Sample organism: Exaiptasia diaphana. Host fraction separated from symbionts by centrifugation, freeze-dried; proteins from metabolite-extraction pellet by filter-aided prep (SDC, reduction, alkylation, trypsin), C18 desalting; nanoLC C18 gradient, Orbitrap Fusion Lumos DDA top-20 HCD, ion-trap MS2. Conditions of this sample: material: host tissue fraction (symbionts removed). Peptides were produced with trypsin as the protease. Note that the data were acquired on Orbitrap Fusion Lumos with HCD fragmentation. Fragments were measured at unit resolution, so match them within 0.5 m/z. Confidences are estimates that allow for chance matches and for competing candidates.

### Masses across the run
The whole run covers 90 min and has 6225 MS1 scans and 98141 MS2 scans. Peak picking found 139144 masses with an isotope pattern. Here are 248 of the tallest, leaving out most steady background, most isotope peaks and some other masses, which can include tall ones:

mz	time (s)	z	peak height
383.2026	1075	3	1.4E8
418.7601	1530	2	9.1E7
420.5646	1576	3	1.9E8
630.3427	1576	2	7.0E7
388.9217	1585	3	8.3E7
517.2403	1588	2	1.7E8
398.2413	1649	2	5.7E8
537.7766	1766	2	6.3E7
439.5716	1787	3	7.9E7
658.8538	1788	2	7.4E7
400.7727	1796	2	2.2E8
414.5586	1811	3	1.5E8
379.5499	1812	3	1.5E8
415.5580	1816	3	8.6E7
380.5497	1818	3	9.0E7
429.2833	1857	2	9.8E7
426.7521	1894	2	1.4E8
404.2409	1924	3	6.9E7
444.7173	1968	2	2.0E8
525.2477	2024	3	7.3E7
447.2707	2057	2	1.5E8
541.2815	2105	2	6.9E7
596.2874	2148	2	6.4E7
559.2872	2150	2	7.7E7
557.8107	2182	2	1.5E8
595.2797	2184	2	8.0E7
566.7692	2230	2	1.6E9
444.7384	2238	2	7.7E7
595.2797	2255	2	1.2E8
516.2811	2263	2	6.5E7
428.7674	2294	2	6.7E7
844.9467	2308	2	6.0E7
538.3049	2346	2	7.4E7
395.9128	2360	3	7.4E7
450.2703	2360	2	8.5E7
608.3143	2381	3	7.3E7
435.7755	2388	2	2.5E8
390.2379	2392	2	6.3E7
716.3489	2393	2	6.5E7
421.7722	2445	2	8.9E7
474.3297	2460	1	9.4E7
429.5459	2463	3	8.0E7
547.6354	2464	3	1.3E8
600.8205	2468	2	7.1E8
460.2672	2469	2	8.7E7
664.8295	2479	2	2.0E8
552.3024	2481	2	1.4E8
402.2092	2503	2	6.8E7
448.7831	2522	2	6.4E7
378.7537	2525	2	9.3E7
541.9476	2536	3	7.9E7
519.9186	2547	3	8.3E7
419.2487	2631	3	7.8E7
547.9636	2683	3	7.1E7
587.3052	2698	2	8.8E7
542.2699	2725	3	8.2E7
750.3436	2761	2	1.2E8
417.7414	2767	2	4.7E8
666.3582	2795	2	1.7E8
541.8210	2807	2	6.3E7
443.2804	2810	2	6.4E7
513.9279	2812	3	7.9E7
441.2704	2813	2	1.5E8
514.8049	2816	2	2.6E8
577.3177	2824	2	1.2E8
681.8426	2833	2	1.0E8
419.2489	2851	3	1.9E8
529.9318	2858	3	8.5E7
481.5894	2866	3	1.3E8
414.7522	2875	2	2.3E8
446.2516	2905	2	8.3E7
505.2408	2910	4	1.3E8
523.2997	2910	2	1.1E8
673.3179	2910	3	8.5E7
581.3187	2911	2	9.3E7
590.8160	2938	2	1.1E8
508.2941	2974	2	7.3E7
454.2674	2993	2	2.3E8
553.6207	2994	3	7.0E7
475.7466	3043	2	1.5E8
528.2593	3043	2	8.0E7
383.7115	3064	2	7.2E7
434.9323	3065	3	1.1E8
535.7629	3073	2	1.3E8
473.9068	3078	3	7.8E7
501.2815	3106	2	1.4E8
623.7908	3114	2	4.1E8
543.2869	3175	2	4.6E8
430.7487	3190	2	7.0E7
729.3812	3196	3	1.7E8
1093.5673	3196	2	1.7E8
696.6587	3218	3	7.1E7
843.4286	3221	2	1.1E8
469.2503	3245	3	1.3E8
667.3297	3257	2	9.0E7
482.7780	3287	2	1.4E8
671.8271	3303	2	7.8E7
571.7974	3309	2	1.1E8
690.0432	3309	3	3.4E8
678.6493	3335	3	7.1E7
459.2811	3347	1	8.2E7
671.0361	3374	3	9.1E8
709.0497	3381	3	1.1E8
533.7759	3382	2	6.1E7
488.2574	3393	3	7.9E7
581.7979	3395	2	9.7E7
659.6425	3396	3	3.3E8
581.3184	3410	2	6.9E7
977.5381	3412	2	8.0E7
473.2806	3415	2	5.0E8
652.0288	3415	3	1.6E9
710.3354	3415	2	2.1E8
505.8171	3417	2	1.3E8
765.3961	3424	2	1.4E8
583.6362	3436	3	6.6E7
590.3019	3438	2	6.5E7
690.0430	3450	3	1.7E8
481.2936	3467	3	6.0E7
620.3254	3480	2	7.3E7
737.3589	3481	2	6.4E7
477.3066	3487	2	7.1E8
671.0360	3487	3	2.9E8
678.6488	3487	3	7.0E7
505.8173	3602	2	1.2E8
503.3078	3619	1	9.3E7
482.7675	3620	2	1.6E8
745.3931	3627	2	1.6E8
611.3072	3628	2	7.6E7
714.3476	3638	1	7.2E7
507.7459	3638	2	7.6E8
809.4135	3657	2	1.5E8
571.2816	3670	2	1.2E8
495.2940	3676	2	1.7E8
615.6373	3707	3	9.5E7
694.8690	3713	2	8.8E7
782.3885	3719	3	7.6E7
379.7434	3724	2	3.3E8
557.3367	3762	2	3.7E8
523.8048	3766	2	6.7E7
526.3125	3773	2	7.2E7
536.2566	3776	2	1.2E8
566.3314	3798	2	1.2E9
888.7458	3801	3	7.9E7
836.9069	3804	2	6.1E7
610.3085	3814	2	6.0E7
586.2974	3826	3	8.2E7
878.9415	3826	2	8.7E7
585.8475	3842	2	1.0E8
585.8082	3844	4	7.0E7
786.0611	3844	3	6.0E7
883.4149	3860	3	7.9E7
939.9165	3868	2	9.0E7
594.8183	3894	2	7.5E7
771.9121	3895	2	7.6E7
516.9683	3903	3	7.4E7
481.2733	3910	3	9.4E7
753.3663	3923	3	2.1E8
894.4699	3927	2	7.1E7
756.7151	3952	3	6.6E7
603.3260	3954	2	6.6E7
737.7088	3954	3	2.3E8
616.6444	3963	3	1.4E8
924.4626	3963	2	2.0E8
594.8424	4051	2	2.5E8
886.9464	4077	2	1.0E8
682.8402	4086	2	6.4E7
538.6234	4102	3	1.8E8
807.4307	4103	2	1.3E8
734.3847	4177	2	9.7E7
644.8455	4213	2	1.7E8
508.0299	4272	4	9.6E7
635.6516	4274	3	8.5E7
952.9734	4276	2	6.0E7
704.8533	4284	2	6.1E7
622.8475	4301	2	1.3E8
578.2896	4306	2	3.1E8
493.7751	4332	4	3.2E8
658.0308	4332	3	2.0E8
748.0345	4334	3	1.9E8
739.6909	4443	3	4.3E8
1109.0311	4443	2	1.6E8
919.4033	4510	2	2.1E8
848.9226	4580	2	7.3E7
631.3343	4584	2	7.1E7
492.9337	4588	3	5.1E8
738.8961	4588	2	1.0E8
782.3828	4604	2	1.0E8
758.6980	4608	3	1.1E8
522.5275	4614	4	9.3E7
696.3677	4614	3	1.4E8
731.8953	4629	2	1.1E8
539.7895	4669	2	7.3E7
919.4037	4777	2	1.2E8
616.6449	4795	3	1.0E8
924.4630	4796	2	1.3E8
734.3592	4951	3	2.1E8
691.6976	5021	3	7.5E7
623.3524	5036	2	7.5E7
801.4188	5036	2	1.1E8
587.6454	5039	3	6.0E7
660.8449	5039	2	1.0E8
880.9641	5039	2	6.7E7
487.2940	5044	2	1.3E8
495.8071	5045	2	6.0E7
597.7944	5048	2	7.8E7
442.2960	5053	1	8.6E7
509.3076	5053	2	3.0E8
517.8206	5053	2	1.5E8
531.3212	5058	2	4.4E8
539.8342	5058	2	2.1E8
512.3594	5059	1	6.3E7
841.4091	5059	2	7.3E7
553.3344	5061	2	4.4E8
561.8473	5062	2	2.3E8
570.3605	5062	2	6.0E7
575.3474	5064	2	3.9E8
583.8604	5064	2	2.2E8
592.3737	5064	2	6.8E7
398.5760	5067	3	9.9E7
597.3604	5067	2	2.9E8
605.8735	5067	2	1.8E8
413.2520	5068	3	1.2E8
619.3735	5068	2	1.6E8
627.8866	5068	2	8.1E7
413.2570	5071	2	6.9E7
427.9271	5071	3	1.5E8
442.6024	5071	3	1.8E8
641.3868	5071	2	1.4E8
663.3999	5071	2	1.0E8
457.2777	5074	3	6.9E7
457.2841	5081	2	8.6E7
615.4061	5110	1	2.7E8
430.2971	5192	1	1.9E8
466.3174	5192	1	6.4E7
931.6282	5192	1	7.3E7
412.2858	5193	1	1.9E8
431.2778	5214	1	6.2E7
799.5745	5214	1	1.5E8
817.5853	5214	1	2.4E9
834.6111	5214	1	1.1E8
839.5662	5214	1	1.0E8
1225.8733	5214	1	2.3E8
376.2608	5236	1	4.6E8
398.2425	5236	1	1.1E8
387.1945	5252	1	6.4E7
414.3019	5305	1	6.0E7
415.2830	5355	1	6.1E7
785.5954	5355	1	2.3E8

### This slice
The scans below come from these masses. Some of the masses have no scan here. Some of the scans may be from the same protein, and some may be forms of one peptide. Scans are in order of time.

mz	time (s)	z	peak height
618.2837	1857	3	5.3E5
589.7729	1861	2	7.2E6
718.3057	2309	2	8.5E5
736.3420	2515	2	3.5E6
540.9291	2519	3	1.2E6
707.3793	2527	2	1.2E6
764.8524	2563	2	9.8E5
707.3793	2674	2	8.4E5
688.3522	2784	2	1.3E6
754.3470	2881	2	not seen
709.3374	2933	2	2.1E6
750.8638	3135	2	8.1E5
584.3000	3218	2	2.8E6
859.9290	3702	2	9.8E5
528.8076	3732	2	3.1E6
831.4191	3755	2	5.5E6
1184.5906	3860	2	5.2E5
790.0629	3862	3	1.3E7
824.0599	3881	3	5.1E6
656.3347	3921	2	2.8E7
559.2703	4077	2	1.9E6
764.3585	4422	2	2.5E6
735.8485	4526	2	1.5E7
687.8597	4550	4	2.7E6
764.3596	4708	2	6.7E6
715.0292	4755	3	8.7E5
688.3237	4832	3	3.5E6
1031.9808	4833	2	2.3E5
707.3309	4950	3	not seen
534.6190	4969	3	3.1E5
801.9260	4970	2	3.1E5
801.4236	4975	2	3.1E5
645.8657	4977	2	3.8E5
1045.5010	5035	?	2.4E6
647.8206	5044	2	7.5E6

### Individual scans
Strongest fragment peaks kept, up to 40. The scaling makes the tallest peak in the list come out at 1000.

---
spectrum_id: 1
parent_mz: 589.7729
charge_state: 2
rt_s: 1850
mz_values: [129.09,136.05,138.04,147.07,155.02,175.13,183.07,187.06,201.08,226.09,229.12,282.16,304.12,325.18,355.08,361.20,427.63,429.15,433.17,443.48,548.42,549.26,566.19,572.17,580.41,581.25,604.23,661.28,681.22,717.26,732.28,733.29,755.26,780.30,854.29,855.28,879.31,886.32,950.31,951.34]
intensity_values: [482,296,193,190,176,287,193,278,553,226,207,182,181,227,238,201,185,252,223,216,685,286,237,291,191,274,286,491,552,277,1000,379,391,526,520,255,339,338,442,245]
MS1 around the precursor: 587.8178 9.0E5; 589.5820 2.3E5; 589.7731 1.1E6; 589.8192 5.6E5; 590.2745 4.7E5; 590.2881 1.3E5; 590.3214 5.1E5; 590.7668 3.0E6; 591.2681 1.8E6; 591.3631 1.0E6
Sequence: EVAM[+15.9949]ALDEER
ID confidence: 99%
From: Gelsolin-like domain-containing protein (A0A913WVK9)
Fragment assignments: 175.13 -> y1 +R | 304.12 -> y2 +E | 433.17 -> y3 +E | 661.28 -> y5 +LD | 732.28 -> y6 +A | 879.31 -> y7 +M[+15.9949] | 950.31 -> y8 +A | 229.12 -> b2 +EV | 282.16 -> b3-18 | 429.15 -> b4-18 | 201.08 -> a2 | 733.29 -> y6 isotope | 951.34 -> y8 isotope

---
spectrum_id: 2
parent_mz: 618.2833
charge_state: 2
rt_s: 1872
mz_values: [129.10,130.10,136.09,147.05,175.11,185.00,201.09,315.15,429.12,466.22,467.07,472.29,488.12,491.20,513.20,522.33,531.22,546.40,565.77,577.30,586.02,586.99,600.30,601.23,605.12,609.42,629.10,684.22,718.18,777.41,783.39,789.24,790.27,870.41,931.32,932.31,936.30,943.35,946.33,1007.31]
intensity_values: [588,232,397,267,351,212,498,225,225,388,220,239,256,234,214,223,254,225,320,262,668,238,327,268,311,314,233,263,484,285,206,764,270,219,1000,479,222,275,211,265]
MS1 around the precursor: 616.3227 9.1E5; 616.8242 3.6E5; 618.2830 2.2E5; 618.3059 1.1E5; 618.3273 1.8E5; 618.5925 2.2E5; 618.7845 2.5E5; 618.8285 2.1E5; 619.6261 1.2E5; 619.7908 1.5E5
Sequence: EVAM[+15.9949]ALDEE[+57.0215]R
ID confidence: 30%
Runners-up: EVAM[+15.9949]ALDE[+57.0215]ER (30%); EVAM[+15.9949]ALD[+57.0215]EER (10%)
From: Gelsolin-like domain-containing protein (A0A913WVK9), if the peptide is right
Fragment assignments, taking the likeliest candidate: 175.11 -> y1 +R | 605.12 -> y4 +DEE[+57.0215] | 718.18 -> y5 +L | 789.24 -> y6 +A | 936.30 -> y7 +M[+15.9949] | 1007.31 -> y8 +A | 429.12 -> b4-18 | 201.09 -> a2 | 609.42 -> precursor-18^2 | 790.27 -> y6 isotope

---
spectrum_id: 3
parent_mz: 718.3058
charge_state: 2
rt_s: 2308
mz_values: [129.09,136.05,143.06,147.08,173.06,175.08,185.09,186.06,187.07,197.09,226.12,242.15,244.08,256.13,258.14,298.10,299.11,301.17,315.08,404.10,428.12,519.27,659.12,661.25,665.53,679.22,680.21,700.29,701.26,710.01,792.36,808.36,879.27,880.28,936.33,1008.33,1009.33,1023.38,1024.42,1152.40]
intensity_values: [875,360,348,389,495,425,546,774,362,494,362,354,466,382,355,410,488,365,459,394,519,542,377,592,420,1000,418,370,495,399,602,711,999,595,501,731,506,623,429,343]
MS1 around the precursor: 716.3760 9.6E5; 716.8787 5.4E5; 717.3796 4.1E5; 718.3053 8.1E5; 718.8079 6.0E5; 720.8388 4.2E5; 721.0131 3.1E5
Sequence: [+42.0106]-AANEESIC[+57.0215]DQEK
ID confidence: 99%
From: adenine phosphoribosyltransferase (A0A913X2D5)
Fragment assignments: 147.08 -> y1 +K | 404.10 -> y3 +QE | 519.27 -> y4 +D | 679.22 -> y5 +C[+57.0215] | 792.36 -> y6 +I | 879.27 -> y7 +S | 1008.33 -> y8 +E | 185.09 -> b2 +[+42.0106]-AA | 299.11 -> b3 +N | 428.12 -> b4 +E | 129.09 -> y1-18 | 680.21 -> y5 isotope | 880.28 -> y7 isotope | 1009.33 -> y8 isotope

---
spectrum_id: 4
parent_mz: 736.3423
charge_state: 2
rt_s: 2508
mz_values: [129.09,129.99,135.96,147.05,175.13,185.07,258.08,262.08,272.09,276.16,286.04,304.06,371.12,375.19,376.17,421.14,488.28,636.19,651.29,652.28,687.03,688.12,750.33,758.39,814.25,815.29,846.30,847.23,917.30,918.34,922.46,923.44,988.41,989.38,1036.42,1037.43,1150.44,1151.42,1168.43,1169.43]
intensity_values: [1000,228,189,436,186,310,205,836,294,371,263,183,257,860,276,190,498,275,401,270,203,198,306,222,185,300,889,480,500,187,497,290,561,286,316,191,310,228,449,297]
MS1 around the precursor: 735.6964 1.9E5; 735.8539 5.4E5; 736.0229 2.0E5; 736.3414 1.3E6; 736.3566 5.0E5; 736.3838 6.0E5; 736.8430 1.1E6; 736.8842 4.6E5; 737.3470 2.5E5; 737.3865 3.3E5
Sequence: SSM[+15.9949]NNGDVYIIDK
ID confidence: 99%
From: Gelsolin-like domain-containing protein (A0A913WVK9)
Fragment assignments: 262.08 -> y2 +DK | 375.19 -> y3 +I | 488.28 -> y4 +I | 651.29 -> y5 +Y | 750.33 -> y6 +V | 922.46 -> y8 +GD | 1036.42 -> y9 +N | 1150.44 -> y10 +N | 175.13 -> b2 +SS | 129.09 -> y1-18 | 304.06 -> b3-18 | 147.05 -> y1 or a2 | 135.96 -> imm(Y) | 376.17 -> y3 isotope | 923.44 -> y8 isotope | 1037.43 -> y9 isotope | 1151.42 -> y10 isotope

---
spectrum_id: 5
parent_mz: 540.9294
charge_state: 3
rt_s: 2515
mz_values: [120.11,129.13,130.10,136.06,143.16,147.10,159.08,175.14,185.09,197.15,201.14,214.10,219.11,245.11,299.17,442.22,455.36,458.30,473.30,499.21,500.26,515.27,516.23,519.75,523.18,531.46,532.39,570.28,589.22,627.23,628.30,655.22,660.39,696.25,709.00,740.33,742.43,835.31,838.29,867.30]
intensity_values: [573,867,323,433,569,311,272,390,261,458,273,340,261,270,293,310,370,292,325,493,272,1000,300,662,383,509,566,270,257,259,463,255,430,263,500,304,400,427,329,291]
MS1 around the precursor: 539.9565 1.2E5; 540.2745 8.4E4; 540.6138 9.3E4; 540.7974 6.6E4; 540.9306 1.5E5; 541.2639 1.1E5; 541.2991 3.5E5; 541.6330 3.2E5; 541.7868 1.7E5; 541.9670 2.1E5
Sequence: DKIQHDM[+15.9949]DEKAFK
ID confidence: 35%
Runners-up: EGLKSMEADEGDIVK (25%)
From: Uncharacterized protein (A0A913X284), if the peptide is right
Fragment assignments, taking the likeliest candidate: 147.10 -> y1 +K | 129.13 -> y1-18 | 655.22 -> b11-18^2 | 867.30 -> y7-17 or b7-17 | 120.11 -> imm(F)

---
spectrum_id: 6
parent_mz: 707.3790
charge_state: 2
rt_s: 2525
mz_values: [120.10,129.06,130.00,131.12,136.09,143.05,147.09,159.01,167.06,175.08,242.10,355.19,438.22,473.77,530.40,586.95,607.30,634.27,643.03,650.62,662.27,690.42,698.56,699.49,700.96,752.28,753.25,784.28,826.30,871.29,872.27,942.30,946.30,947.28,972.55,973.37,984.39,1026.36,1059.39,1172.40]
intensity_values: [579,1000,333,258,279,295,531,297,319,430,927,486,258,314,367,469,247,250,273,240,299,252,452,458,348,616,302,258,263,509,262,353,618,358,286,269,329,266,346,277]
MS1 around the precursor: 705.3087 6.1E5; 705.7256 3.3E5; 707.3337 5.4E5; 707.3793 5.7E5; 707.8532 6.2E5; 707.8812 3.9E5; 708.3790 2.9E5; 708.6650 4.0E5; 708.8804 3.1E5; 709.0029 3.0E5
Sequence: IQILH[+57.0215]GGAESGFK
ID confidence: 70%
Runners-up: IQILHGGAE[+57.0215]SGFK (5%)
From: Gelsolin-like domain-containing protein (A0A913WVK9), if the peptide is right
Fragment assignments, taking the likeliest candidate: 147.09 -> y1 +K | 438.22 -> y4 +SGF | 752.28 -> y8 | 946.30 -> y9 +H[+57.0215] | 473.77 -> y9^2 | 1059.39 -> y10 +L | 530.40 -> y10^2 | 1172.40 -> y11 +I | 586.95 -> y11^2 | 650.62 -> y12^2 +Q | 242.10 -> b2 +IQ | 355.19 -> b3 +I | 662.27 -> b5 +LH[+57.0215] | 129.06 -> y1-18 | 634.27 -> a5 or b12^2 | 698.56 -> precursor-18^2 | 120.10 -> imm(F) | 753.25 -> y8 isotope | 947.28 -> y9 isotope

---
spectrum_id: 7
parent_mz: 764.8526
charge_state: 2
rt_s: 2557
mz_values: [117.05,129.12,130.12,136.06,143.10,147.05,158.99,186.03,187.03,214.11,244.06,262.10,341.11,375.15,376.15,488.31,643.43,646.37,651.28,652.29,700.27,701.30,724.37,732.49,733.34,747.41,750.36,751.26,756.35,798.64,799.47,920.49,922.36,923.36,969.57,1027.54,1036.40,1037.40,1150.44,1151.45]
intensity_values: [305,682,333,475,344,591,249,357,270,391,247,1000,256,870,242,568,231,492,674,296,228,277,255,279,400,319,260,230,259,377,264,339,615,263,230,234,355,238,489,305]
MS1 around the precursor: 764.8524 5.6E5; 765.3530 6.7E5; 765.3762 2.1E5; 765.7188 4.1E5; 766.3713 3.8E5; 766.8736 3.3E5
Relative to scan 4, the neutral mass is about 57.02 Da heavier. The peaks in common include that scan's y2, y3, y4, y5, y6, y8, y9 and y10.
Sequence: [+57.0215]-SSM[+15.9949]NNGDVYIIDK
ID confidence: 70%
From: Gelsolin-like domain-containing protein (A0A913WVK9), if the peptide is right
Fragment assignments: 147.05 -> y1 +K | 262.10 -> y2 +D | 375.15 -> y3 +I | 488.31 -> y4 +I | 651.28 -> y5 +Y | 750.36 -> y6 +V | 922.36 -> y8 +GD | 1036.40 -> y9 +N | 1150.44 -> y10 +N | 129.12 -> y1-18 | 244.06 -> y2-18 | 214.11 -> b2-18 | 117.05 -> a1 | 136.06 -> imm(Y) | 376.15 -> y3 isotope | 652.29 -> y5 isotope | 923.36 -> y8 isotope | 1037.40 -> y9 isotope | 1151.45 -> y10 isotope

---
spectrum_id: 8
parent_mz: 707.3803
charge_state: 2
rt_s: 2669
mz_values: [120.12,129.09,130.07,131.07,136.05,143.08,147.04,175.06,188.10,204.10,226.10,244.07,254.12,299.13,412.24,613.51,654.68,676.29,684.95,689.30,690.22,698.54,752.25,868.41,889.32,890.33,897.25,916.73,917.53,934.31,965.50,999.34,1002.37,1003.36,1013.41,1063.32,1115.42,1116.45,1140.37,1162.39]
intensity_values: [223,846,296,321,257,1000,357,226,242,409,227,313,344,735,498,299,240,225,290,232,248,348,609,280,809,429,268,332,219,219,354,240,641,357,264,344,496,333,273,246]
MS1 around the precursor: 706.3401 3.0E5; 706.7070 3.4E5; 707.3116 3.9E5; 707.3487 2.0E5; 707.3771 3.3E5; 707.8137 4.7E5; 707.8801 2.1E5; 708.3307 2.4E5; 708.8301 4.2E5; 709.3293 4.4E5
Sequence: [+57.0215]-IQILHGGAESGFK
ID confidence: 70%
From: Gelsolin-like domain-containing protein (A0A913WVK9), if the peptide is right
Fragment assignments: 147.04 -> y1 +K | 752.25 -> y8 | 889.32 -> y9 +H | 1002.37 -> y10 +L | 1115.42 -> y11 +I | 299.13 -> b2 +[+57.0215]-IQ | 412.24 -> b3 +I | 1063.32 -> b10 | 129.09 -> y1-18 | 143.08 -> a1 | 698.54 -> precursor-18^2 | 120.12 -> imm(F) | 890.33 -> y9 isotope | 1003.36 -> y10 isotope | 1116.45 -> y11 isotope

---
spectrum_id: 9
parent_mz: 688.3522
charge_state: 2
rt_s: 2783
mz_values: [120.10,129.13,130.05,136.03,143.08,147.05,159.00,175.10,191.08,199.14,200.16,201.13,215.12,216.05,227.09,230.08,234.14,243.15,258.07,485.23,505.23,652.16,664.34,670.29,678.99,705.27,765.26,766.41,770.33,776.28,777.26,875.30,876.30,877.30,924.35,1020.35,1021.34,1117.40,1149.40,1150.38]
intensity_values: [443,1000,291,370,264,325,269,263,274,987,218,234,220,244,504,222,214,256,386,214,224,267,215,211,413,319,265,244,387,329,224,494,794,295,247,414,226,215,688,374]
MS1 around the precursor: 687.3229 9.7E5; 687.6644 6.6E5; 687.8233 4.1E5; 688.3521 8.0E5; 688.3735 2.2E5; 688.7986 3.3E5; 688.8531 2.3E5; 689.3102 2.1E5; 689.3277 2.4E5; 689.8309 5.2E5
Sequence: ILEDEAAESAISK
ID confidence: 99%
From: Outer dynein arm-docking complex subunit 4 (A0A913WRU2)
Fragment assignments: 147.05 -> y1 +K | 234.14 -> y2 +S | 505.23 -> y5 +SAI | 705.27 -> y7 +AE | 776.28 -> y8 +A | 1020.35 -> y10 +DE | 1149.40 -> y11 +E | 227.09 -> b2 +IL | 216.05 -> y2-18 | 199.14 -> a2 | 678.99 -> precursor-18^2 | 1021.34 -> y10 isotope | 1150.38 -> y11 isotope

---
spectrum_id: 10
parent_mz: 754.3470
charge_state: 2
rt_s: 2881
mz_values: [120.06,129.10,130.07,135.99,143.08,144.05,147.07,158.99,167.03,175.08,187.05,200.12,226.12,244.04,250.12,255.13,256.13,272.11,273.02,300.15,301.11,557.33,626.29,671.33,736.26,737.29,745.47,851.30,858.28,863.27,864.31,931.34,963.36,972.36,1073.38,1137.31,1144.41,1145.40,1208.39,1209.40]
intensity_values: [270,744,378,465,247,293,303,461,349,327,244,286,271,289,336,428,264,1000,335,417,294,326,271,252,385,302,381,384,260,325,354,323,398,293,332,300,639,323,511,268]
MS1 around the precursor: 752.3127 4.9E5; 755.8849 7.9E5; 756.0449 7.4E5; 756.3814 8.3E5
Sequence: WLATNADDGM[+15.9949]IER
ID confidence: 90%
From: Uncharacterized protein (A0A913YAQ1)
Fragment assignments: 175.08 -> y1 +R | 736.26 -> y6 | 851.30 -> y7 +D | 1137.31 -> y10 +TNA | 1208.39 -> y11 +A | 300.15 -> b2 +WL | 1073.38 -> b10-18 | 272.11 -> a2 | 745.47 -> precursor-18^2 | 1209.40 -> y11 isotope

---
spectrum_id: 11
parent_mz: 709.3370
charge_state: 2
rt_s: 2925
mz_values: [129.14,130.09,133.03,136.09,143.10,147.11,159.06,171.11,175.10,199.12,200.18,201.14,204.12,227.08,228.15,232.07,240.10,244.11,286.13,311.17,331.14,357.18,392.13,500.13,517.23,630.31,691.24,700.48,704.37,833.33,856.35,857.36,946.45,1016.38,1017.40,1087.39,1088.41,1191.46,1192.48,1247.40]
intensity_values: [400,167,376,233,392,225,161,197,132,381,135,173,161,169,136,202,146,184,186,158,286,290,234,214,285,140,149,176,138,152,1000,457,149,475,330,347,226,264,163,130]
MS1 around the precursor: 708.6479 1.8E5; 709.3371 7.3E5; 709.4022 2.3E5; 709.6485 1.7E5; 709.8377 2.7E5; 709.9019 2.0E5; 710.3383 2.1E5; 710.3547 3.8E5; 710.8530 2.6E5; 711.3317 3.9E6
Sequence: AVC[+57.0215]AC[+57.0215]PEIC[+57.0215]PLK
ID confidence: 99%
From: Uncharacterized protein (A0A913XDA5)
Fragment assignments: 147.11 -> y1 +K | 357.18 -> y3 +PL | 517.23 -> y4 +C[+57.0215] | 630.31 -> y5 +I | 856.35 -> y7 +PE | 1016.38 -> y8 +C[+57.0215] | 1087.39 -> y9 +A | 1247.40 -> y10 +C[+57.0215] | 171.11 -> b2 +AV | 331.14 -> b3 +C[+57.0215] | 129.14 -> y1-18 | 143.10 -> a2 | 700.48 -> precursor-18^2 | 857.36 -> y7 isotope | 1017.40 -> y8 isotope | 1088.41 -> y9 isotope

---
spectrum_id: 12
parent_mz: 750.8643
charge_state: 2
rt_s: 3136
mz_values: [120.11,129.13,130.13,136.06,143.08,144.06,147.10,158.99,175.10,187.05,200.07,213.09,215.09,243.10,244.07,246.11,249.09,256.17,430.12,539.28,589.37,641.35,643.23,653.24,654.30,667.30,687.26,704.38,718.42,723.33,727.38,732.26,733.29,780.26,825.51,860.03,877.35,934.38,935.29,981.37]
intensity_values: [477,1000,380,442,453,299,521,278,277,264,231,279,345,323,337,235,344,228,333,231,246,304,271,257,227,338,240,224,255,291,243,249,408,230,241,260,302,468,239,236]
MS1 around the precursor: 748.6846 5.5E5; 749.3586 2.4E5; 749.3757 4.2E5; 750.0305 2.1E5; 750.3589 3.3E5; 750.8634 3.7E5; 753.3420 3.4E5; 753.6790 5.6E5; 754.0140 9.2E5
Sequence: M[+15.9949]TGGGFGGC[+57.0215]TVTLVK
ID confidence: 90%
From: Galactokinase (A0A913Y9S0)
Fragment assignments: 147.10 -> y1 +K | 246.11 -> y2 +V | 877.35 -> y8 | 934.38 -> y9 +G | 249.09 -> b2 +M[+15.9949]T | 129.13 -> y1-18 | 643.23 -> y6-17 | 589.37 -> y12-18^2 | 539.28 -> a6 | 653.24 -> a8 | 120.11 -> imm(F) | 935.29 -> y9 isotope

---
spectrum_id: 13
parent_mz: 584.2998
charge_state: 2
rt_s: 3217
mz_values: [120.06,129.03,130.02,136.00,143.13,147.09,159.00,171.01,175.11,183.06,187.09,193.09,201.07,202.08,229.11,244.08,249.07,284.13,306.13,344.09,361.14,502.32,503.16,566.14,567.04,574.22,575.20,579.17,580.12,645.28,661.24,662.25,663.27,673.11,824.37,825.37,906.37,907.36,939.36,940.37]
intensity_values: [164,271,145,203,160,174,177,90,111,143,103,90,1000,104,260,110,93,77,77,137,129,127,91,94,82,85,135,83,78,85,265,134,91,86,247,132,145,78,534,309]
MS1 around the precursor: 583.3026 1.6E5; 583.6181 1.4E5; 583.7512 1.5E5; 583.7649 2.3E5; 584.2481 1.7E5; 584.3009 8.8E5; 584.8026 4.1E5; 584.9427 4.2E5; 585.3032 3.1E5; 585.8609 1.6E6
Sequence: DLDYSNVTIK
ID confidence: 99%
From: Uncharacterized protein (A0A913YAQ1)
Fragment assignments: 147.09 -> y1 +K | 361.14 -> y3 +TI | 574.22 -> y5 +NV | 661.24 -> y6 +S | 824.37 -> y7 +Y | 939.36 -> y8 +D | 229.11 -> b2 +DL | 344.09 -> b3 +D | 129.03 -> y1-18 | 201.07 -> a2 | 566.14 -> a5 | 575.20 -> precursor-18^2 | 136.00 -> imm(Y) | 662.25 -> y6 isotope | 825.37 -> y7 isotope | 940.37 -> y8 isotope

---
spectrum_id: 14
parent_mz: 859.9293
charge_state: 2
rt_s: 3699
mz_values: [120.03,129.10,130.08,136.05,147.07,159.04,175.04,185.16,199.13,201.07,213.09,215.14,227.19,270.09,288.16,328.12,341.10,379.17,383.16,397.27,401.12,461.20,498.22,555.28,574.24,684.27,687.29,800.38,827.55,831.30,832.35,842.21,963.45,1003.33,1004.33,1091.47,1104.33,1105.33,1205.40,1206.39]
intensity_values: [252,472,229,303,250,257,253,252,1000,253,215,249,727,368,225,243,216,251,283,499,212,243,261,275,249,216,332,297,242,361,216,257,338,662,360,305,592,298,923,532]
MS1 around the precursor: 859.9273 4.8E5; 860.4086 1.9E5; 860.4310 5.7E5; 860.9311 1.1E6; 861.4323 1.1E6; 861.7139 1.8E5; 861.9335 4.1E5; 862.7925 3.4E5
Sequence: LITSVTTGDFE[+57.0215]TYSK
ID confidence: 70%
From: calcium/calmodulin-dependent protein kinase (A0A913XDD2), if the peptide is right
Fragment assignments: 147.07 -> y1 +K | 397.27 -> y3 +YS | 498.22 -> y4 +T | 684.27 -> y5 +E[+57.0215] | 831.30 -> y6 +F | 1003.33 -> y8 +GD | 1104.33 -> y9 +T | 1205.40 -> y10 +T | 227.19 -> b2 +LI | 328.12 -> b3 +T | 129.10 -> y1-18 | 379.17 -> y3-18 | 199.13 -> a2 | 120.03 -> imm(F) | 136.05 -> imm(Y) | 832.35 -> y6 isotope | 1004.33 -> y8 isotope | 1105.33 -> y9 isotope | 1206.39 -> y10 isotope

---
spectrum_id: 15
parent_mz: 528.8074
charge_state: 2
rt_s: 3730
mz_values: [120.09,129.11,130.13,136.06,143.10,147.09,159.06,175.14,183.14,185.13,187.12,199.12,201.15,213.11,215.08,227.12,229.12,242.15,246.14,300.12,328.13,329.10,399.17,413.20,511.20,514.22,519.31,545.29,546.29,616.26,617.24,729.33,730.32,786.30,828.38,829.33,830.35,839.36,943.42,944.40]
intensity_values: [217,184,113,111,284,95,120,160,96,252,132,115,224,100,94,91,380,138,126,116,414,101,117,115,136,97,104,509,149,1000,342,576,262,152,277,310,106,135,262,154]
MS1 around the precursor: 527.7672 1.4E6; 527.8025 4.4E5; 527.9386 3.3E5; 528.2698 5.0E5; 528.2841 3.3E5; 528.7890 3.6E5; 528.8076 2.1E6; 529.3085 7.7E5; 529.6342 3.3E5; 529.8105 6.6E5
Sequence: IDVIAGLEAR
ID confidence: 99%
From: adenine phosphoribosyltransferase (A0A913X2D5)
Fragment assignments: 175.14 -> y1 +R | 246.14 -> y2 +A | 545.29 -> y5 +GLE | 616.26 -> y6 +A | 729.33 -> y7 +I | 828.38 -> y8 +V | 943.42 -> y9 +D | 229.12 -> b2 +ID | 328.13 -> b3 +V | 201.15 -> a2 | 300.12 -> a3 | 413.20 -> a4 | 546.29 -> y5 isotope | 617.24 -> y6 isotope | 730.32 -> y7 isotope | 944.40 -> y9 isotope

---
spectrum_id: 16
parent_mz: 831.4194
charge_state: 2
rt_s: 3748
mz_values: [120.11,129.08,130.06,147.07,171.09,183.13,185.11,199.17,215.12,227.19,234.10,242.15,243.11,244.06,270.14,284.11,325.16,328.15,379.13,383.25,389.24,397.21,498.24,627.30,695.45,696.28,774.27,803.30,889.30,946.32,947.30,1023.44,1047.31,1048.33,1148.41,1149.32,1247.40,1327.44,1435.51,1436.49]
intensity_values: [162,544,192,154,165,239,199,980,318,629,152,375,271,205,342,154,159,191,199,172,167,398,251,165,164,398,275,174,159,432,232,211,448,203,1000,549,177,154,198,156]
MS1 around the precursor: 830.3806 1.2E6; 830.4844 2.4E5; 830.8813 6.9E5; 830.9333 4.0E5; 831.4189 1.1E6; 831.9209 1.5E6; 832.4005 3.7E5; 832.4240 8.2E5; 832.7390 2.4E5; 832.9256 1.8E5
Sequence: LITSVTTGDFETYSK
ID confidence: 99%
From: calcium/calmodulin-dependent protein kinase (A0A913XDD2)
Fragment assignments: 147.07 -> y1 +K | 234.10 -> y2 +S | 397.21 -> y3 +Y | 498.24 -> y4 +T | 627.30 -> y5 +E | 774.27 -> y6 +F | 889.30 -> y7 +D | 946.32 -> y8 +G | 1047.31 -> y9 +T | 1148.41 -> y10 +T | 1247.40 -> y11 +V | 1435.51 -> y13 +TS | 227.19 -> b2 +LI | 328.15 -> b3 +T | 129.08 -> y1-18 | 379.13 -> y3-18 | 199.17 -> a2 | 120.11 -> imm(F) | 947.30 -> y8 isotope | 1048.33 -> y9 isotope | 1149.32 -> y10 isotope | 1436.49 -> y13 isotope

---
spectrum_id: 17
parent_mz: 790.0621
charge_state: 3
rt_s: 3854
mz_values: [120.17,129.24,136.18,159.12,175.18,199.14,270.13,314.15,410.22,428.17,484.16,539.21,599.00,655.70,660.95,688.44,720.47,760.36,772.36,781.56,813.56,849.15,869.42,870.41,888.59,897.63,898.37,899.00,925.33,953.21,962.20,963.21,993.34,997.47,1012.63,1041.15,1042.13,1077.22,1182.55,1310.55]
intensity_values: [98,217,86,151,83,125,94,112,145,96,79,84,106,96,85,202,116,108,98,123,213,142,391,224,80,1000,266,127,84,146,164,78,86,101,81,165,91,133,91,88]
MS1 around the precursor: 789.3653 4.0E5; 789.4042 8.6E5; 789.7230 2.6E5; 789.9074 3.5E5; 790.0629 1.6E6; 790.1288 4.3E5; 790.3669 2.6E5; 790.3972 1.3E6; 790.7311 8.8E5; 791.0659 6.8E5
Sequence: ESAGTEPAWEGAGQKPGLQIWR
ID confidence: 99%
From: Gelsolin-like domain-containing protein (A0A913WVK9)
Fragment assignments: 175.18 -> y1 +R | 772.36 -> y6 | 869.42 -> y7 +P | 997.47 -> y8 +K | 1182.55 -> y10 +GQ | 1310.55 -> y12 +GA | 655.70 -> y12^2 | 720.47 -> y13^2 +E | 813.56 -> y14^2 +W | 849.15 -> y15^2 +A | 897.63 -> y16^2 +P | 962.20 -> y17^2 +E | 1012.63 -> y18^2 +T | 1041.15 -> y19^2 +G | 888.59 -> y16-18^2 | 199.14 -> b2-18 | 270.13 -> b3-18 | 428.17 -> b5-18 | 159.12 -> imm(W) | 870.41 -> y7 isotope

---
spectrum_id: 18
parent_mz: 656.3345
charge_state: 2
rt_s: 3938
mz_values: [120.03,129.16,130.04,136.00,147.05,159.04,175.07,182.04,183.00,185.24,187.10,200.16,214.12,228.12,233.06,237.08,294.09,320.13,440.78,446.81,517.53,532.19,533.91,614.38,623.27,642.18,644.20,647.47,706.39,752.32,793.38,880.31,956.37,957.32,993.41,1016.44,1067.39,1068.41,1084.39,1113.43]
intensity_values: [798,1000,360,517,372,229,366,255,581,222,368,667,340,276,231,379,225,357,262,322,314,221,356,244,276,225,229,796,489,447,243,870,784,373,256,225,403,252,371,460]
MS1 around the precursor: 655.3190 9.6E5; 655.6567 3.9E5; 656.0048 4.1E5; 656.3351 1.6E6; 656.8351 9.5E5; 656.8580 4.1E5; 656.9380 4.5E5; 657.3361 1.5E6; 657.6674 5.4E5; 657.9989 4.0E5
Sequence: QVQGFETDLFK
ID confidence: 98%
From: Gelsolin-like domain-containing protein (A0A913WVK9)
Fragment assignments: 147.05 -> y1 +K | 294.09 -> y2 +F | 623.27 -> y5 +TDL | 752.32 -> y6 +E | 956.37 -> y8 +GF | 1084.39 -> y9 +Q | 228.12 -> b2 +QV | 200.16 -> a2 | 532.19 -> a5 | 647.47 -> precursor-18^2 | 120.03 -> imm(F) | 957.32 -> y8 isotope

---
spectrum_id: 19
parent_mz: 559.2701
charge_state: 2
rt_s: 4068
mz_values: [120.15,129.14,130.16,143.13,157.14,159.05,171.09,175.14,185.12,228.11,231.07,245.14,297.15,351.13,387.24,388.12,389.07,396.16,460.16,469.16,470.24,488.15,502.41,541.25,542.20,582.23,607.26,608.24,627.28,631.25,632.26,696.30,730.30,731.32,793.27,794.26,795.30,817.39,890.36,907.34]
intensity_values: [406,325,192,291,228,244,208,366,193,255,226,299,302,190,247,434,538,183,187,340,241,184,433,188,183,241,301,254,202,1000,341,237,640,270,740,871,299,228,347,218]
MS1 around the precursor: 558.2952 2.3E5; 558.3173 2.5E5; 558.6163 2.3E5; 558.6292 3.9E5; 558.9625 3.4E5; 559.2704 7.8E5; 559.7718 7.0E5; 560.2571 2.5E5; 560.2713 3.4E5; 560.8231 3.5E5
Sequence: [+42.0106]-ANC[+57.0215]VEDVLR
ID confidence: 99%
From: Galactokinase (A0A913Y9S0)
Fragment assignments: 175.14 -> y1 +R | 387.24 -> y3 +VL | 502.41 -> y4 +D | 631.25 -> y5 +E | 730.30 -> y6 +V | 890.36 -> y7 +C[+57.0215] | 228.11 -> b2 +[+42.0106]-AN | 388.12 -> b3 +C[+57.0215] | 157.14 -> y1-18 | 469.16 -> b4-18 | 632.26 -> y5 isotope

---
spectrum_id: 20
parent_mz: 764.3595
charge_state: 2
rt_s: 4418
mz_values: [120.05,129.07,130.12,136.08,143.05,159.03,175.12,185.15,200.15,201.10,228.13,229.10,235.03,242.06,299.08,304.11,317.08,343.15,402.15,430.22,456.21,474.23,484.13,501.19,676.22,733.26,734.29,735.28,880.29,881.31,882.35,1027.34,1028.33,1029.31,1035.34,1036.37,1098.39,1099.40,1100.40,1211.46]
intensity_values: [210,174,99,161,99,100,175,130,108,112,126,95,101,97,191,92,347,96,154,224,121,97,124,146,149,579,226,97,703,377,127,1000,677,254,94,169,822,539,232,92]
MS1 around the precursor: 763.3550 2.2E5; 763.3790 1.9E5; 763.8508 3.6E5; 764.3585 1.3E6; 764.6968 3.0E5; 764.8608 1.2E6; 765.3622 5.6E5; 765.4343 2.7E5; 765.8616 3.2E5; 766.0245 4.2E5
Sequence: DSNLAFFGSDLE[+57.0215]R
ID confidence: 60%
Runners-up: DSNLAFFGSD[+57.0215]LER (10%)
From: Gelsolin-like domain-containing protein (A0A913WVK9), if the peptide is right
Fragment assignments, taking the likeliest candidate: 175.12 -> y1 +R | 474.23 -> y3 +LE[+57.0215] | 676.22 -> y5 +SD | 733.26 -> y6 +G | 880.29 -> y7 +F | 1027.34 -> y8 +F | 1098.39 -> y9 +A | 1211.46 -> y10 +L | 317.08 -> b3 +DSN | 430.22 -> b4 +L | 501.19 -> b5 +A | 343.15 -> y2-18 | 456.21 -> y3-18 | 299.08 -> b3-18 | 484.13 -> b5-17 | 1036.37 -> b10-18 | 402.15 -> a4 | 120.05 -> imm(F) | 734.29 -> y6 isotope | 881.31 -> y7 isotope | 1028.33 -> y8 isotope | 1099.40 -> y9 isotope

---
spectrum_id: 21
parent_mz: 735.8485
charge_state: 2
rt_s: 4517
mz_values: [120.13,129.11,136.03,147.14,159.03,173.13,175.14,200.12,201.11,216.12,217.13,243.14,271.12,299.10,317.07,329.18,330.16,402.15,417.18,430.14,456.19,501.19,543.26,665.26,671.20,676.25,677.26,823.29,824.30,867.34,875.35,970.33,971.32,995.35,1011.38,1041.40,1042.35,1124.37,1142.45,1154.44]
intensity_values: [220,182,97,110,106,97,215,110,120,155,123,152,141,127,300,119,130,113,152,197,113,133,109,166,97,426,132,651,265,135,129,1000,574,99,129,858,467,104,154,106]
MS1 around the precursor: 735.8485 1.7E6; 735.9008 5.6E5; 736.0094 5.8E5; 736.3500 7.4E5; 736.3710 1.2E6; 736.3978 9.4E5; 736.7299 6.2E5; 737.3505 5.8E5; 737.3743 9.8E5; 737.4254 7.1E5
Sequence: DSNLAFFGSDLER
ID confidence: 99%
From: Gelsolin-like domain-containing protein (A0A913WVK9)
Fragment assignments: 175.14 -> y1 +R | 417.18 -> y3 +LE | 676.25 -> y6 +GSD | 823.29 -> y7 +F | 970.33 -> y8 +F | 1041.40 -> y9 +A | 1154.44 -> y10 +L | 317.07 -> b3 +DSN | 430.14 -> b4 +L | 501.19 -> b5 +A | 299.10 -> b3-18 | 402.15 -> a4 | 120.13 -> imm(F) | 677.26 -> y6 isotope | 824.30 -> y7 isotope | 971.32 -> y8 isotope | 1042.35 -> y9 isotope

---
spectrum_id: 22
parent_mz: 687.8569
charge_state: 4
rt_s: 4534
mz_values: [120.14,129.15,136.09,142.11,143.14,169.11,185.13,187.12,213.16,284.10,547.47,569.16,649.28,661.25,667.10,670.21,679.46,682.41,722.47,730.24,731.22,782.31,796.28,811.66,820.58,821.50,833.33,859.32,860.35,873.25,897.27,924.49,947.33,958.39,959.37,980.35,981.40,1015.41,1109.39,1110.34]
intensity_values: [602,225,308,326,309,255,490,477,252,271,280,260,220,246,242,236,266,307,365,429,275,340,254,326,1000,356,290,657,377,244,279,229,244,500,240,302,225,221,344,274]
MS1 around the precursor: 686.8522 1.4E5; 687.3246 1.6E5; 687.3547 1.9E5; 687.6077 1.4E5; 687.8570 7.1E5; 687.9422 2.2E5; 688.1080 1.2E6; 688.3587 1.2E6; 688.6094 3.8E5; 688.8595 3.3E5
Sequence: LVDPHVTAFEPVSNGNLVEGLEFHK
ID confidence: 99%
From: calcium/calmodulin-dependent protein kinase (A0A913XDD2)
Fragment assignments: 284.10 -> y2 +HK | 730.24 -> y6 | 859.32 -> y7 +E | 958.39 -> y8 +V | 722.47 -> y13^2 | 820.58 -> y15^2 +PV | 547.47 -> y15^3 | 661.25 -> b6 | 833.33 -> b8 +TA | 980.35 -> b9 +F | 1109.39 -> b10 +E | 782.31 -> b15^2 | 185.13 -> a2 | 213.16 -> b2 or b4^2 | 670.21 -> y12-17^2 or y12-18^2 | 120.14 -> imm(F) | 860.35 -> y7 isotope | 959.37 -> y8 isotope | 981.40 -> b9 isotope | 1110.34 -> b10 isotope

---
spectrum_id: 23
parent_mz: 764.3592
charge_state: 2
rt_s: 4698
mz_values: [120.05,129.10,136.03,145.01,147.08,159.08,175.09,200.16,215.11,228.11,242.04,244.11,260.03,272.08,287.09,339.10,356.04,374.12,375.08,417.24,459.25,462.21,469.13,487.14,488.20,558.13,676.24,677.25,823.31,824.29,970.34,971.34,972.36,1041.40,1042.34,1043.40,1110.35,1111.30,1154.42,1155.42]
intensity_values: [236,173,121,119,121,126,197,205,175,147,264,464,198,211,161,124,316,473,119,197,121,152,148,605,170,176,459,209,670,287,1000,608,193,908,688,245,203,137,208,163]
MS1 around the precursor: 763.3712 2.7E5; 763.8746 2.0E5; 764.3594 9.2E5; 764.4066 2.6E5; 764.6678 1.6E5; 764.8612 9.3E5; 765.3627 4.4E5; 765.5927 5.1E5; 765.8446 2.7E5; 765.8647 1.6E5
Sequence: [+57.0215]-DSNLAFFGSDLER
ID confidence: 45%
Runners-up: D[+57.0215]SNLAFFGSDLER (25%)
From: Gelsolin-like domain-containing protein (A0A913WVK9), if the peptide is right
Fragment assignments, taking the likeliest candidate: 175.09 -> y1 +R | 417.24 -> y3 +LE | 676.24 -> y6 +GSD | 339.10 -> y6^2 | 823.31 -> y7 +F | 970.34 -> y8 +F | 1041.40 -> y9 +A | 1154.42 -> y10 +L | 260.03 -> b2 +[+57.0215]-DS | 374.12 -> b3 +N | 487.14 -> b4 +L | 558.13 -> b5 +A | 287.09 -> y2-17 | 242.04 -> b2-18 | 356.04 -> b3-18 | 469.13 -> b4-18 | 145.01 -> a1 | 120.05 -> imm(F) | 375.08 -> b3 isotope | 488.20 -> b4 isotope | 677.25 -> y6 isotope | 824.29 -> y7 isotope | 971.34 -> y8 isotope | 1042.34 -> y9 isotope | 1155.42 -> y10 isotope

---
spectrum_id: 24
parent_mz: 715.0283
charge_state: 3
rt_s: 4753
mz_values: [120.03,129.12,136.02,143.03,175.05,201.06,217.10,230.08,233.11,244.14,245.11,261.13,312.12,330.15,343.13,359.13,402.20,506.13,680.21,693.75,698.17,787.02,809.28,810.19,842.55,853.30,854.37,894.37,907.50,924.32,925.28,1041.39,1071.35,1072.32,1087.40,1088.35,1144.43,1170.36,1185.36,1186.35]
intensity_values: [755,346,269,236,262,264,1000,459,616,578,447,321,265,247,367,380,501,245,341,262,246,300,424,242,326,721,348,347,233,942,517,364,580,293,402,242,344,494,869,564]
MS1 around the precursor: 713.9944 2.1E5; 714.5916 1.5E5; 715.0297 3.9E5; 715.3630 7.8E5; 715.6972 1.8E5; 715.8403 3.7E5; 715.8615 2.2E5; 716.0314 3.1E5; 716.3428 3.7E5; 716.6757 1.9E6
Sequence: LSELQDALESFQQAHDLAK
ID confidence: 90%
From: Outer dynein arm-docking complex subunit 4 (A0A913WRU2)
Fragment assignments: 1144.43 -> y10 | 693.75 -> y12^2 +LE | 787.02 -> y14^2 +DA | 201.06 -> b2 +LS | 330.15 -> b3 +E | 129.12 -> y1-18 | 312.12 -> b3-18 | 120.03 -> imm(F)

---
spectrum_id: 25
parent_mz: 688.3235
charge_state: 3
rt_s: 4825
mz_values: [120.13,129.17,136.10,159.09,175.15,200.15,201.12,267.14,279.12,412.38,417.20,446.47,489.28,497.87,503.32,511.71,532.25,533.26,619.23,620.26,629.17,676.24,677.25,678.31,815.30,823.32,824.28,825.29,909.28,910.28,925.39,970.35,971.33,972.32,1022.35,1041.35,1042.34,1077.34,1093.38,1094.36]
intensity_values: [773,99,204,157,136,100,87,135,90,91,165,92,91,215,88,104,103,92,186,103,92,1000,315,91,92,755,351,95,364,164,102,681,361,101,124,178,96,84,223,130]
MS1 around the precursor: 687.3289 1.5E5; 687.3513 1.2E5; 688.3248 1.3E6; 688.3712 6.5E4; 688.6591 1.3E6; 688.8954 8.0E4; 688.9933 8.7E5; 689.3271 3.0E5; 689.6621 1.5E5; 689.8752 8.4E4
Relative to scan 21, the neutral mass is about 592.27 Da heavier. The peaks in common include that scan's y1, y3, y6, y7, y8 and y9. Shifted by that mass: scan 21's b3 to 909.28 (b7 here), b4 to 1022.35 (b8 here), b5 to 1093.38 (b9 here).
Sequence: YDWKDSNLAFFGSDLER
ID confidence: 99%
From: Gelsolin-like domain-containing protein (A0A913WVK9)
Fragment assignments: 175.15 -> y1 +R | 417.20 -> y3 +LE | 532.25 -> y4 +D | 619.23 -> y5 +S | 676.24 -> y6 +G | 823.32 -> y7 +F | 412.38 -> y7^2 | 970.35 -> y8 +F | 1041.35 -> y9 +A | 279.12 -> b2 +YD | 909.28 -> b7 | 1022.35 -> b8 +L | 511.71 -> b8^2 | 1093.38 -> b9 +A | 815.30 -> b14-17^2 or b14-18^2 | 120.13 -> imm(F) | 159.09 -> imm(W) | 677.25 -> y6 isotope | 824.28 -> y7 isotope | 910.28 -> b7 isotope | 971.33 -> y8 isotope | 1042.34 -> y9 isotope | 1094.36 -> b9 isotope

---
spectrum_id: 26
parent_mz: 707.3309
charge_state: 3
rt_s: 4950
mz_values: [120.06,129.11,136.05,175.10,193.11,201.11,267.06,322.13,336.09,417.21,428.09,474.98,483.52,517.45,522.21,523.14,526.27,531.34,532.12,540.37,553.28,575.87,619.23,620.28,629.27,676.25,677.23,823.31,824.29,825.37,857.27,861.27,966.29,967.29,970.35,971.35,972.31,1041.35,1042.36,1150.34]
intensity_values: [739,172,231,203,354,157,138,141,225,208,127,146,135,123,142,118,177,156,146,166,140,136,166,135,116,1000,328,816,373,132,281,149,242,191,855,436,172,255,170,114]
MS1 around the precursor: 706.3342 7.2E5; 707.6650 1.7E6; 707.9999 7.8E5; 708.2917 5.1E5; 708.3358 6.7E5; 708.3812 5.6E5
Relative to scan 25, this peptide measures about 57.02 Da heavier. The peaks in common include that scan's y1, y3, y5, y6, y7, y8 and y9. Moved by the same mass, divided by the ion's charge: scan 25's b2 to 336.09, b7 to 966.29, b8^2 to 540.37, b9 to 1150.34.
Sequence: [+57.0215]-YDWKDSNLAFFGSDLER
ID confidence: 50%
Runners-up: YD[+57.0215]WKDSNLAFFGSDLER (20%)
From: Gelsolin-like domain-containing protein (A0A913WVK9), if the peptide is right
Fragment assignments, taking the likeliest candidate: 175.10 -> y1 +R | 417.21 -> y3 +LE | 619.23 -> y5 +SD | 676.25 -> y6 +G | 823.31 -> y7 +F | 970.35 -> y8 +F | 1041.35 -> y9 +A | 336.09 -> b2 +[+57.0215]-YD | 522.21 -> b3 +W | 966.29 -> b7 | 540.37 -> b8^2 +L | 1150.34 -> b9 +A | 575.87 -> b9^2 | 531.34 -> b8-18^2 | 193.11 -> a1 | 120.06 -> imm(F) | 136.05 -> imm(Y) | 677.23 -> y6 isotope | 824.29 -> y7 isotope | 967.29 -> b7 isotope | 971.35 -> y8 isotope | 1042.36 -> y9 isotope

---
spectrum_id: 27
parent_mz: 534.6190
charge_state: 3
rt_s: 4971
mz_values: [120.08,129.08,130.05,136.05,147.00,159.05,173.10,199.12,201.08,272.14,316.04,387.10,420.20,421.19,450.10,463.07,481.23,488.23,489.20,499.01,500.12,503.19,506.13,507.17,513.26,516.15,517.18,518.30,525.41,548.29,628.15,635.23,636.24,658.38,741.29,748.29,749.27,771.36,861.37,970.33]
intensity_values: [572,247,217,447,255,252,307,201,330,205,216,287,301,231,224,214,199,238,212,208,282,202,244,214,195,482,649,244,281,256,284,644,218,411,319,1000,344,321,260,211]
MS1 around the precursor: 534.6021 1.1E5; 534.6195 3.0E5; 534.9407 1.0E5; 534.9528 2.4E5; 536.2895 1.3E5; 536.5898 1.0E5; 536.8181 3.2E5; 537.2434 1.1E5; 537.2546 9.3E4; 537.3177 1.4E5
Sequence: AEDAIQLILSQTGDK
ID confidence: 99%
From: Uncharacterized protein (A0A913YAQ1)
Fragment assignments: 147.00 -> y1 +K | 420.20 -> y4 +TGD | 548.29 -> y5 +Q | 635.23 -> y6 +S | 748.29 -> y7 +L | 861.37 -> y8 +I | 488.23 -> y9^2 +L | 201.08 -> b2 +AE | 316.04 -> b3 +D | 387.10 -> b4 +A | 500.12 -> b5 +I | 628.15 -> b6 +Q | 741.29 -> b7 +L | 129.08 -> y1-18 | 173.10 -> a2 | 636.24 -> y6 isotope | 749.27 -> y7 isotope

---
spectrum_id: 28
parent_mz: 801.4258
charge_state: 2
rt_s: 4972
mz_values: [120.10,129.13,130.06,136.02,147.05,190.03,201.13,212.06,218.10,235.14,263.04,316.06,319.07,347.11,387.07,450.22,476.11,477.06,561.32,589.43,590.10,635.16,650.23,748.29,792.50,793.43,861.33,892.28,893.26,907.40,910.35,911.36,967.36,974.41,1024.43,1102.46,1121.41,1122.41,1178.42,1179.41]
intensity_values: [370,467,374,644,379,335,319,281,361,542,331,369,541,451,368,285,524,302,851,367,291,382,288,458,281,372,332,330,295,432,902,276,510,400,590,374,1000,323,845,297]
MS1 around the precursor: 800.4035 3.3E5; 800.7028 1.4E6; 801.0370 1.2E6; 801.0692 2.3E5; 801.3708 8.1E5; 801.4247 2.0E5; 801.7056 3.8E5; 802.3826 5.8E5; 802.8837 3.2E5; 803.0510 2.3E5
Same neutral mass as scan 27, in a different charge state and at about the same time. Recurring here: scan 27's b2, b3, b4, y1, y6, y7 and y8.
Sequence: AEDAIQLILSQTGDK
ID confidence: 99%
From: Uncharacterized protein (A0A913YAQ1)
Fragment assignments: 147.05 -> y1 +K | 319.07 -> y3 +GD | 635.16 -> y6 +SQT | 748.29 -> y7 +L | 861.33 -> y8 +I | 974.41 -> y9 +L | 1102.46 -> y10 +Q | 201.13 -> b2 +AE | 316.06 -> b3 +D | 387.07 -> b4 +A | 967.36 -> b9 | 792.50 -> precursor-18^2

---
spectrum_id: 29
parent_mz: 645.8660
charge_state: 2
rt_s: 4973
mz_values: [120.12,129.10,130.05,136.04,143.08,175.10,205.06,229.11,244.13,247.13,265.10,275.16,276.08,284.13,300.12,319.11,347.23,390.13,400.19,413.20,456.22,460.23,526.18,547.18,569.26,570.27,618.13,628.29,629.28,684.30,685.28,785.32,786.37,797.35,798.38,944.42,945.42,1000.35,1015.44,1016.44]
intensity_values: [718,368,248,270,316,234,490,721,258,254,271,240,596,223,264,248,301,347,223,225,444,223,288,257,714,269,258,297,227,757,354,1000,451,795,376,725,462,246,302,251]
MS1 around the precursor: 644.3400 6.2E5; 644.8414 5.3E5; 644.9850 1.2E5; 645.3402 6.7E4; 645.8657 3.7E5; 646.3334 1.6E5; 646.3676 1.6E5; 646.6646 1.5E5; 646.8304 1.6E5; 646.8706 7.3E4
Sequence: FGAAFIDIPLAR
ID confidence: 99%
From: Uncharacterized protein (A0A913YUF0)
Fragment assignments: 175.10 -> y1 +R | 456.22 -> y4 +PLA | 569.26 -> y5 +I | 684.30 -> y6 +D | 797.35 -> y7 +I | 944.42 -> y8 +F | 1015.44 -> y9 +A | 205.06 -> b2 +FG | 276.08 -> b3 +A | 347.23 -> b4 +A | 319.11 -> a4 | 570.27 -> y5 isotope | 685.28 -> y6 isotope | 798.38 -> y7 isotope | 945.42 -> y8 isotope

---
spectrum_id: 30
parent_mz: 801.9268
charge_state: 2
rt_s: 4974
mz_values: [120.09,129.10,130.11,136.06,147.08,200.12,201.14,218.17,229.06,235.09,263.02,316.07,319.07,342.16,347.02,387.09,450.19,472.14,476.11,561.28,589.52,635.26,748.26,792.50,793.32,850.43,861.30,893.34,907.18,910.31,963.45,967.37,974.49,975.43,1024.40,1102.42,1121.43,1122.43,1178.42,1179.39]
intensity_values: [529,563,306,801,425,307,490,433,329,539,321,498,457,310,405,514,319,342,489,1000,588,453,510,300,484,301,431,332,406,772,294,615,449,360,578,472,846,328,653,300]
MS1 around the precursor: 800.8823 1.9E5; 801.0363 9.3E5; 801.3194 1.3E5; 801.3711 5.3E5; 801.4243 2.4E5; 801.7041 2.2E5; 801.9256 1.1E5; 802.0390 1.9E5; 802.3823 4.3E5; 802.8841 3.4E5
Sequence: AEDAIQLILSQTGDK selected as M+1
ID confidence: 99%
From: Uncharacterized protein (A0A913YAQ1)
Fragment assignments: 147.08 -> y1 +K | 319.07 -> y3 +GD | 635.26 -> y6 +SQT | 748.26 -> y7 +L | 861.30 -> y8 +I | 974.49 -> y9 +L | 1102.42 -> y10 +Q | 201.14 -> b2 +AE | 316.07 -> b3 +D | 387.09 -> b4 +A | 967.37 -> b9 | 129.10 -> y1-18 | 472.14 -> a5 | 792.50 -> precursor-18^2

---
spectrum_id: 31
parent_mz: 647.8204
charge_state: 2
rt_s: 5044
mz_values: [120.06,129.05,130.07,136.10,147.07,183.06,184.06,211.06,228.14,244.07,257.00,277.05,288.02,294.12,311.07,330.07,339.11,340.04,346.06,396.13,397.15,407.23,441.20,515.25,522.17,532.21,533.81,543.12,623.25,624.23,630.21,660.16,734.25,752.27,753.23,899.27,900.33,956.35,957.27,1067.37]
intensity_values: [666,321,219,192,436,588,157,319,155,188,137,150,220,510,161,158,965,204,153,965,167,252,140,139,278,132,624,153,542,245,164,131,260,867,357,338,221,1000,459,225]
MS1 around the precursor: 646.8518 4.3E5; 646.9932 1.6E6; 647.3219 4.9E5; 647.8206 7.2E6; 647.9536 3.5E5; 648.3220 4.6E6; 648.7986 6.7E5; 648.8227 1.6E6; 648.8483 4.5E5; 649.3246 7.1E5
Against scan 18, the neutral mass is about 17.03 Da lighter. The peaks in common include that scan's y1, y2, y5, y6 and y8. Shifted by that mass: that scan's b2 to 211.06.
Sequence: [-17.0265]-QVQGFETDLFK
ID confidence: 99%
From: Gelsolin-like domain-containing protein (A0A913WVK9)
Fragment assignments: 147.07 -> y1 +K | 294.12 -> y2 +F | 407.23 -> y3 +L | 522.17 -> y4 +D | 623.25 -> y5 +T | 752.27 -> y6 +E | 899.27 -> y7 +F | 956.35 -> y8 +G | 211.06 -> b2 +[-17.0265]-QV | 339.11 -> b3 +Q | 396.13 -> b4 +G | 543.12 -> b5 +F | 129.05 -> y1-18 | 277.05 -> y2-17 | 734.25 -> y6-18 | 441.20 -> y7-18^2 | 1067.37 -> y9-17 | 183.06 -> a2 | 311.07 -> a3 | 515.25 -> a5 | 120.06 -> imm(F) | 397.15 -> b4 isotope | 624.23 -> y5 isotope | 753.23 -> y6 isotope | 900.33 -> y7 isotope | 957.27 -> y8 isotope

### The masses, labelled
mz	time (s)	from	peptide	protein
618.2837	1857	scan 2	EVAM[+15.9949]ALDEE[+57.0215]R (only a guess)	Gelsolin-like domain-containing protein (A0A913WVK9), if the peptide is right
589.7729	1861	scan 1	EVAM[+15.9949]ALDEER	Gelsolin-like domain-containing protein (A0A913WVK9)
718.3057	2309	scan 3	[+42.0106]-AANEESIC[+57.0215]DQEK	adenine phosphoribosyltransferase (A0A913X2D5)
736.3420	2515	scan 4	SSM[+15.9949]NNGDVYIIDK	Gelsolin-like domain-containing protein (A0A913WVK9)
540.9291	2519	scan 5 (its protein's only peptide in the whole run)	DKIQHDM[+15.9949]DEKAFK (only a guess)	Uncharacterized protein (A0A913X284), if the peptide is right (rests on one peptide)
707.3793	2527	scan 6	IQILH[+57.0215]GGAESGFK (uncertain)	Gelsolin-like domain-containing protein (A0A913WVK9), if the peptide is right
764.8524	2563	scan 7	[+57.0215]-SSM[+15.9949]NNGDVYIIDK (uncertain)	Gelsolin-like domain-containing protein (A0A913WVK9), if the peptide is right
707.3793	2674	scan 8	[+57.0215]-IQILHGGAESGFK (uncertain)	Gelsolin-like domain-containing protein (A0A913WVK9), if the peptide is right
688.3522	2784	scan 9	ILEDEAAESAISK	Outer dynein arm-docking complex subunit 4 (A0A913WRU2)
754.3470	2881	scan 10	WLATNADDGM[+15.9949]IER	Uncharacterized protein (A0A913YAQ1)
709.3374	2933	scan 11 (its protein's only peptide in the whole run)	AVC[+57.0215]AC[+57.0215]PEIC[+57.0215]PLK	Uncharacterized protein (A0A913XDA5) (rests on one peptide)
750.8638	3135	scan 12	M[+15.9949]TGGGFGGC[+57.0215]TVTLVK	Galactokinase (A0A913Y9S0)
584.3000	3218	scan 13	DLDYSNVTIK	Uncharacterized protein (A0A913YAQ1)
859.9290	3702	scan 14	LITSVTTGDFE[+57.0215]TYSK (uncertain)	calcium/calmodulin-dependent protein kinase (A0A913XDD2), if the peptide is right
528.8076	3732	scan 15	IDVIAGLEAR	adenine phosphoribosyltransferase (A0A913X2D5)
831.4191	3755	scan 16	LITSVTTGDFETYSK	calcium/calmodulin-dependent protein kinase (A0A913XDD2)
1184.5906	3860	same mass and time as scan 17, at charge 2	ESAGTEPAWEGAGQKPGLQIWR	Gelsolin-like domain-containing protein (A0A913WVK9)
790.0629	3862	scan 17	ESAGTEPAWEGAGQKPGLQIWR	Gelsolin-like domain-containing protein (A0A913WVK9)
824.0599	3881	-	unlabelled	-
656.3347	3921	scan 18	QVQGFETDLFK	Gelsolin-like domain-containing protein (A0A913WVK9)
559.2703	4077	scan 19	[+42.0106]-ANC[+57.0215]VEDVLR	Galactokinase (A0A913Y9S0)
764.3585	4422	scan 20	DSNLAFFGSDLE[+57.0215]R (uncertain)	Gelsolin-like domain-containing protein (A0A913WVK9), if the peptide is right
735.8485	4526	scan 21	DSNLAFFGSDLER	Gelsolin-like domain-containing protein (A0A913WVK9)
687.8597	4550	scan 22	LVDPHVTAFEPVSNGNLVEGLEFHK	calcium/calmodulin-dependent protein kinase (A0A913XDD2)
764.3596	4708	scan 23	[+57.0215]-DSNLAFFGSDLER (only a guess)	Gelsolin-like domain-containing protein (A0A913WVK9), if the peptide is right
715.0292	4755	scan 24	LSELQDALESFQQAHDLAK	Outer dynein arm-docking complex subunit 4 (A0A913WRU2)
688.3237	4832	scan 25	YDWKDSNLAFFGSDLER	Gelsolin-like domain-containing protein (A0A913WVK9)
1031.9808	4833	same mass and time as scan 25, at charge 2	YDWKDSNLAFFGSDLER	Gelsolin-like domain-containing protein (A0A913WVK9)
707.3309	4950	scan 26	[+57.0215]-YDWKDSNLAFFGSDLER (uncertain)	Gelsolin-like domain-containing protein (A0A913WVK9), if the peptide is right
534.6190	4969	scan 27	AEDAIQLILSQTGDK	Uncharacterized protein (A0A913YAQ1)
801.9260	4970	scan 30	AEDAIQLILSQTGDK selected as M+1	Uncharacterized protein (A0A913YAQ1)
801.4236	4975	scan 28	AEDAIQLILSQTGDK	Uncharacterized protein (A0A913YAQ1)
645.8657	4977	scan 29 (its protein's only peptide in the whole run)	FGAAFIDIPLAR	Uncharacterized protein (A0A913YUF0) (rests on one peptide)
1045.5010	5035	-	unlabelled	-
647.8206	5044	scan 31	[-17.0265]-QVQGFETDLFK	Gelsolin-like domain-containing protein (A0A913WVK9)

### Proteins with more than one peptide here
- Scans 1, 4, 17, 18, 21, 25 and 31: 6 peptides of Gelsolin-like domain-containing protein (A0A913WVK9). These scans cover residues 10-26, 31-52, 129-139, 192-204 and 226-235 of its 248 residues. Scans 2, 6, 7, 8, 20, 23 and 26 may belong here too.
- Scans 3 and 15: 2 peptides of adenine phosphoribosyltransferase (A0A913X2D5). These scans cover residues 2-13 and 66-75 of its 163 residues.
- Scans 9 and 24: 2 peptides of Outer dynein arm-docking complex subunit 4 (A0A913WRU2). These scans cover residues 454-485 of its 574 residues.
- Scans 10, 13, 27, 28 and 30: 3 peptides of Uncharacterized protein (A0A913YAQ1). These scans cover residues 135-144, 384-396 and 597-611 of its 1405 residues.
- Scans 12 and 19: 2 peptides of Galactokinase (A0A913Y9S0). These scans cover residues 2-10 and 339-353 of its 390 residues.
- Scans 16 and 22: 2 peptides of calcium/calmodulin-dependent protein kinase (A0A913XDD2). These scans cover residues 383-422 of its 504 residues. Scan 14 may belong here too.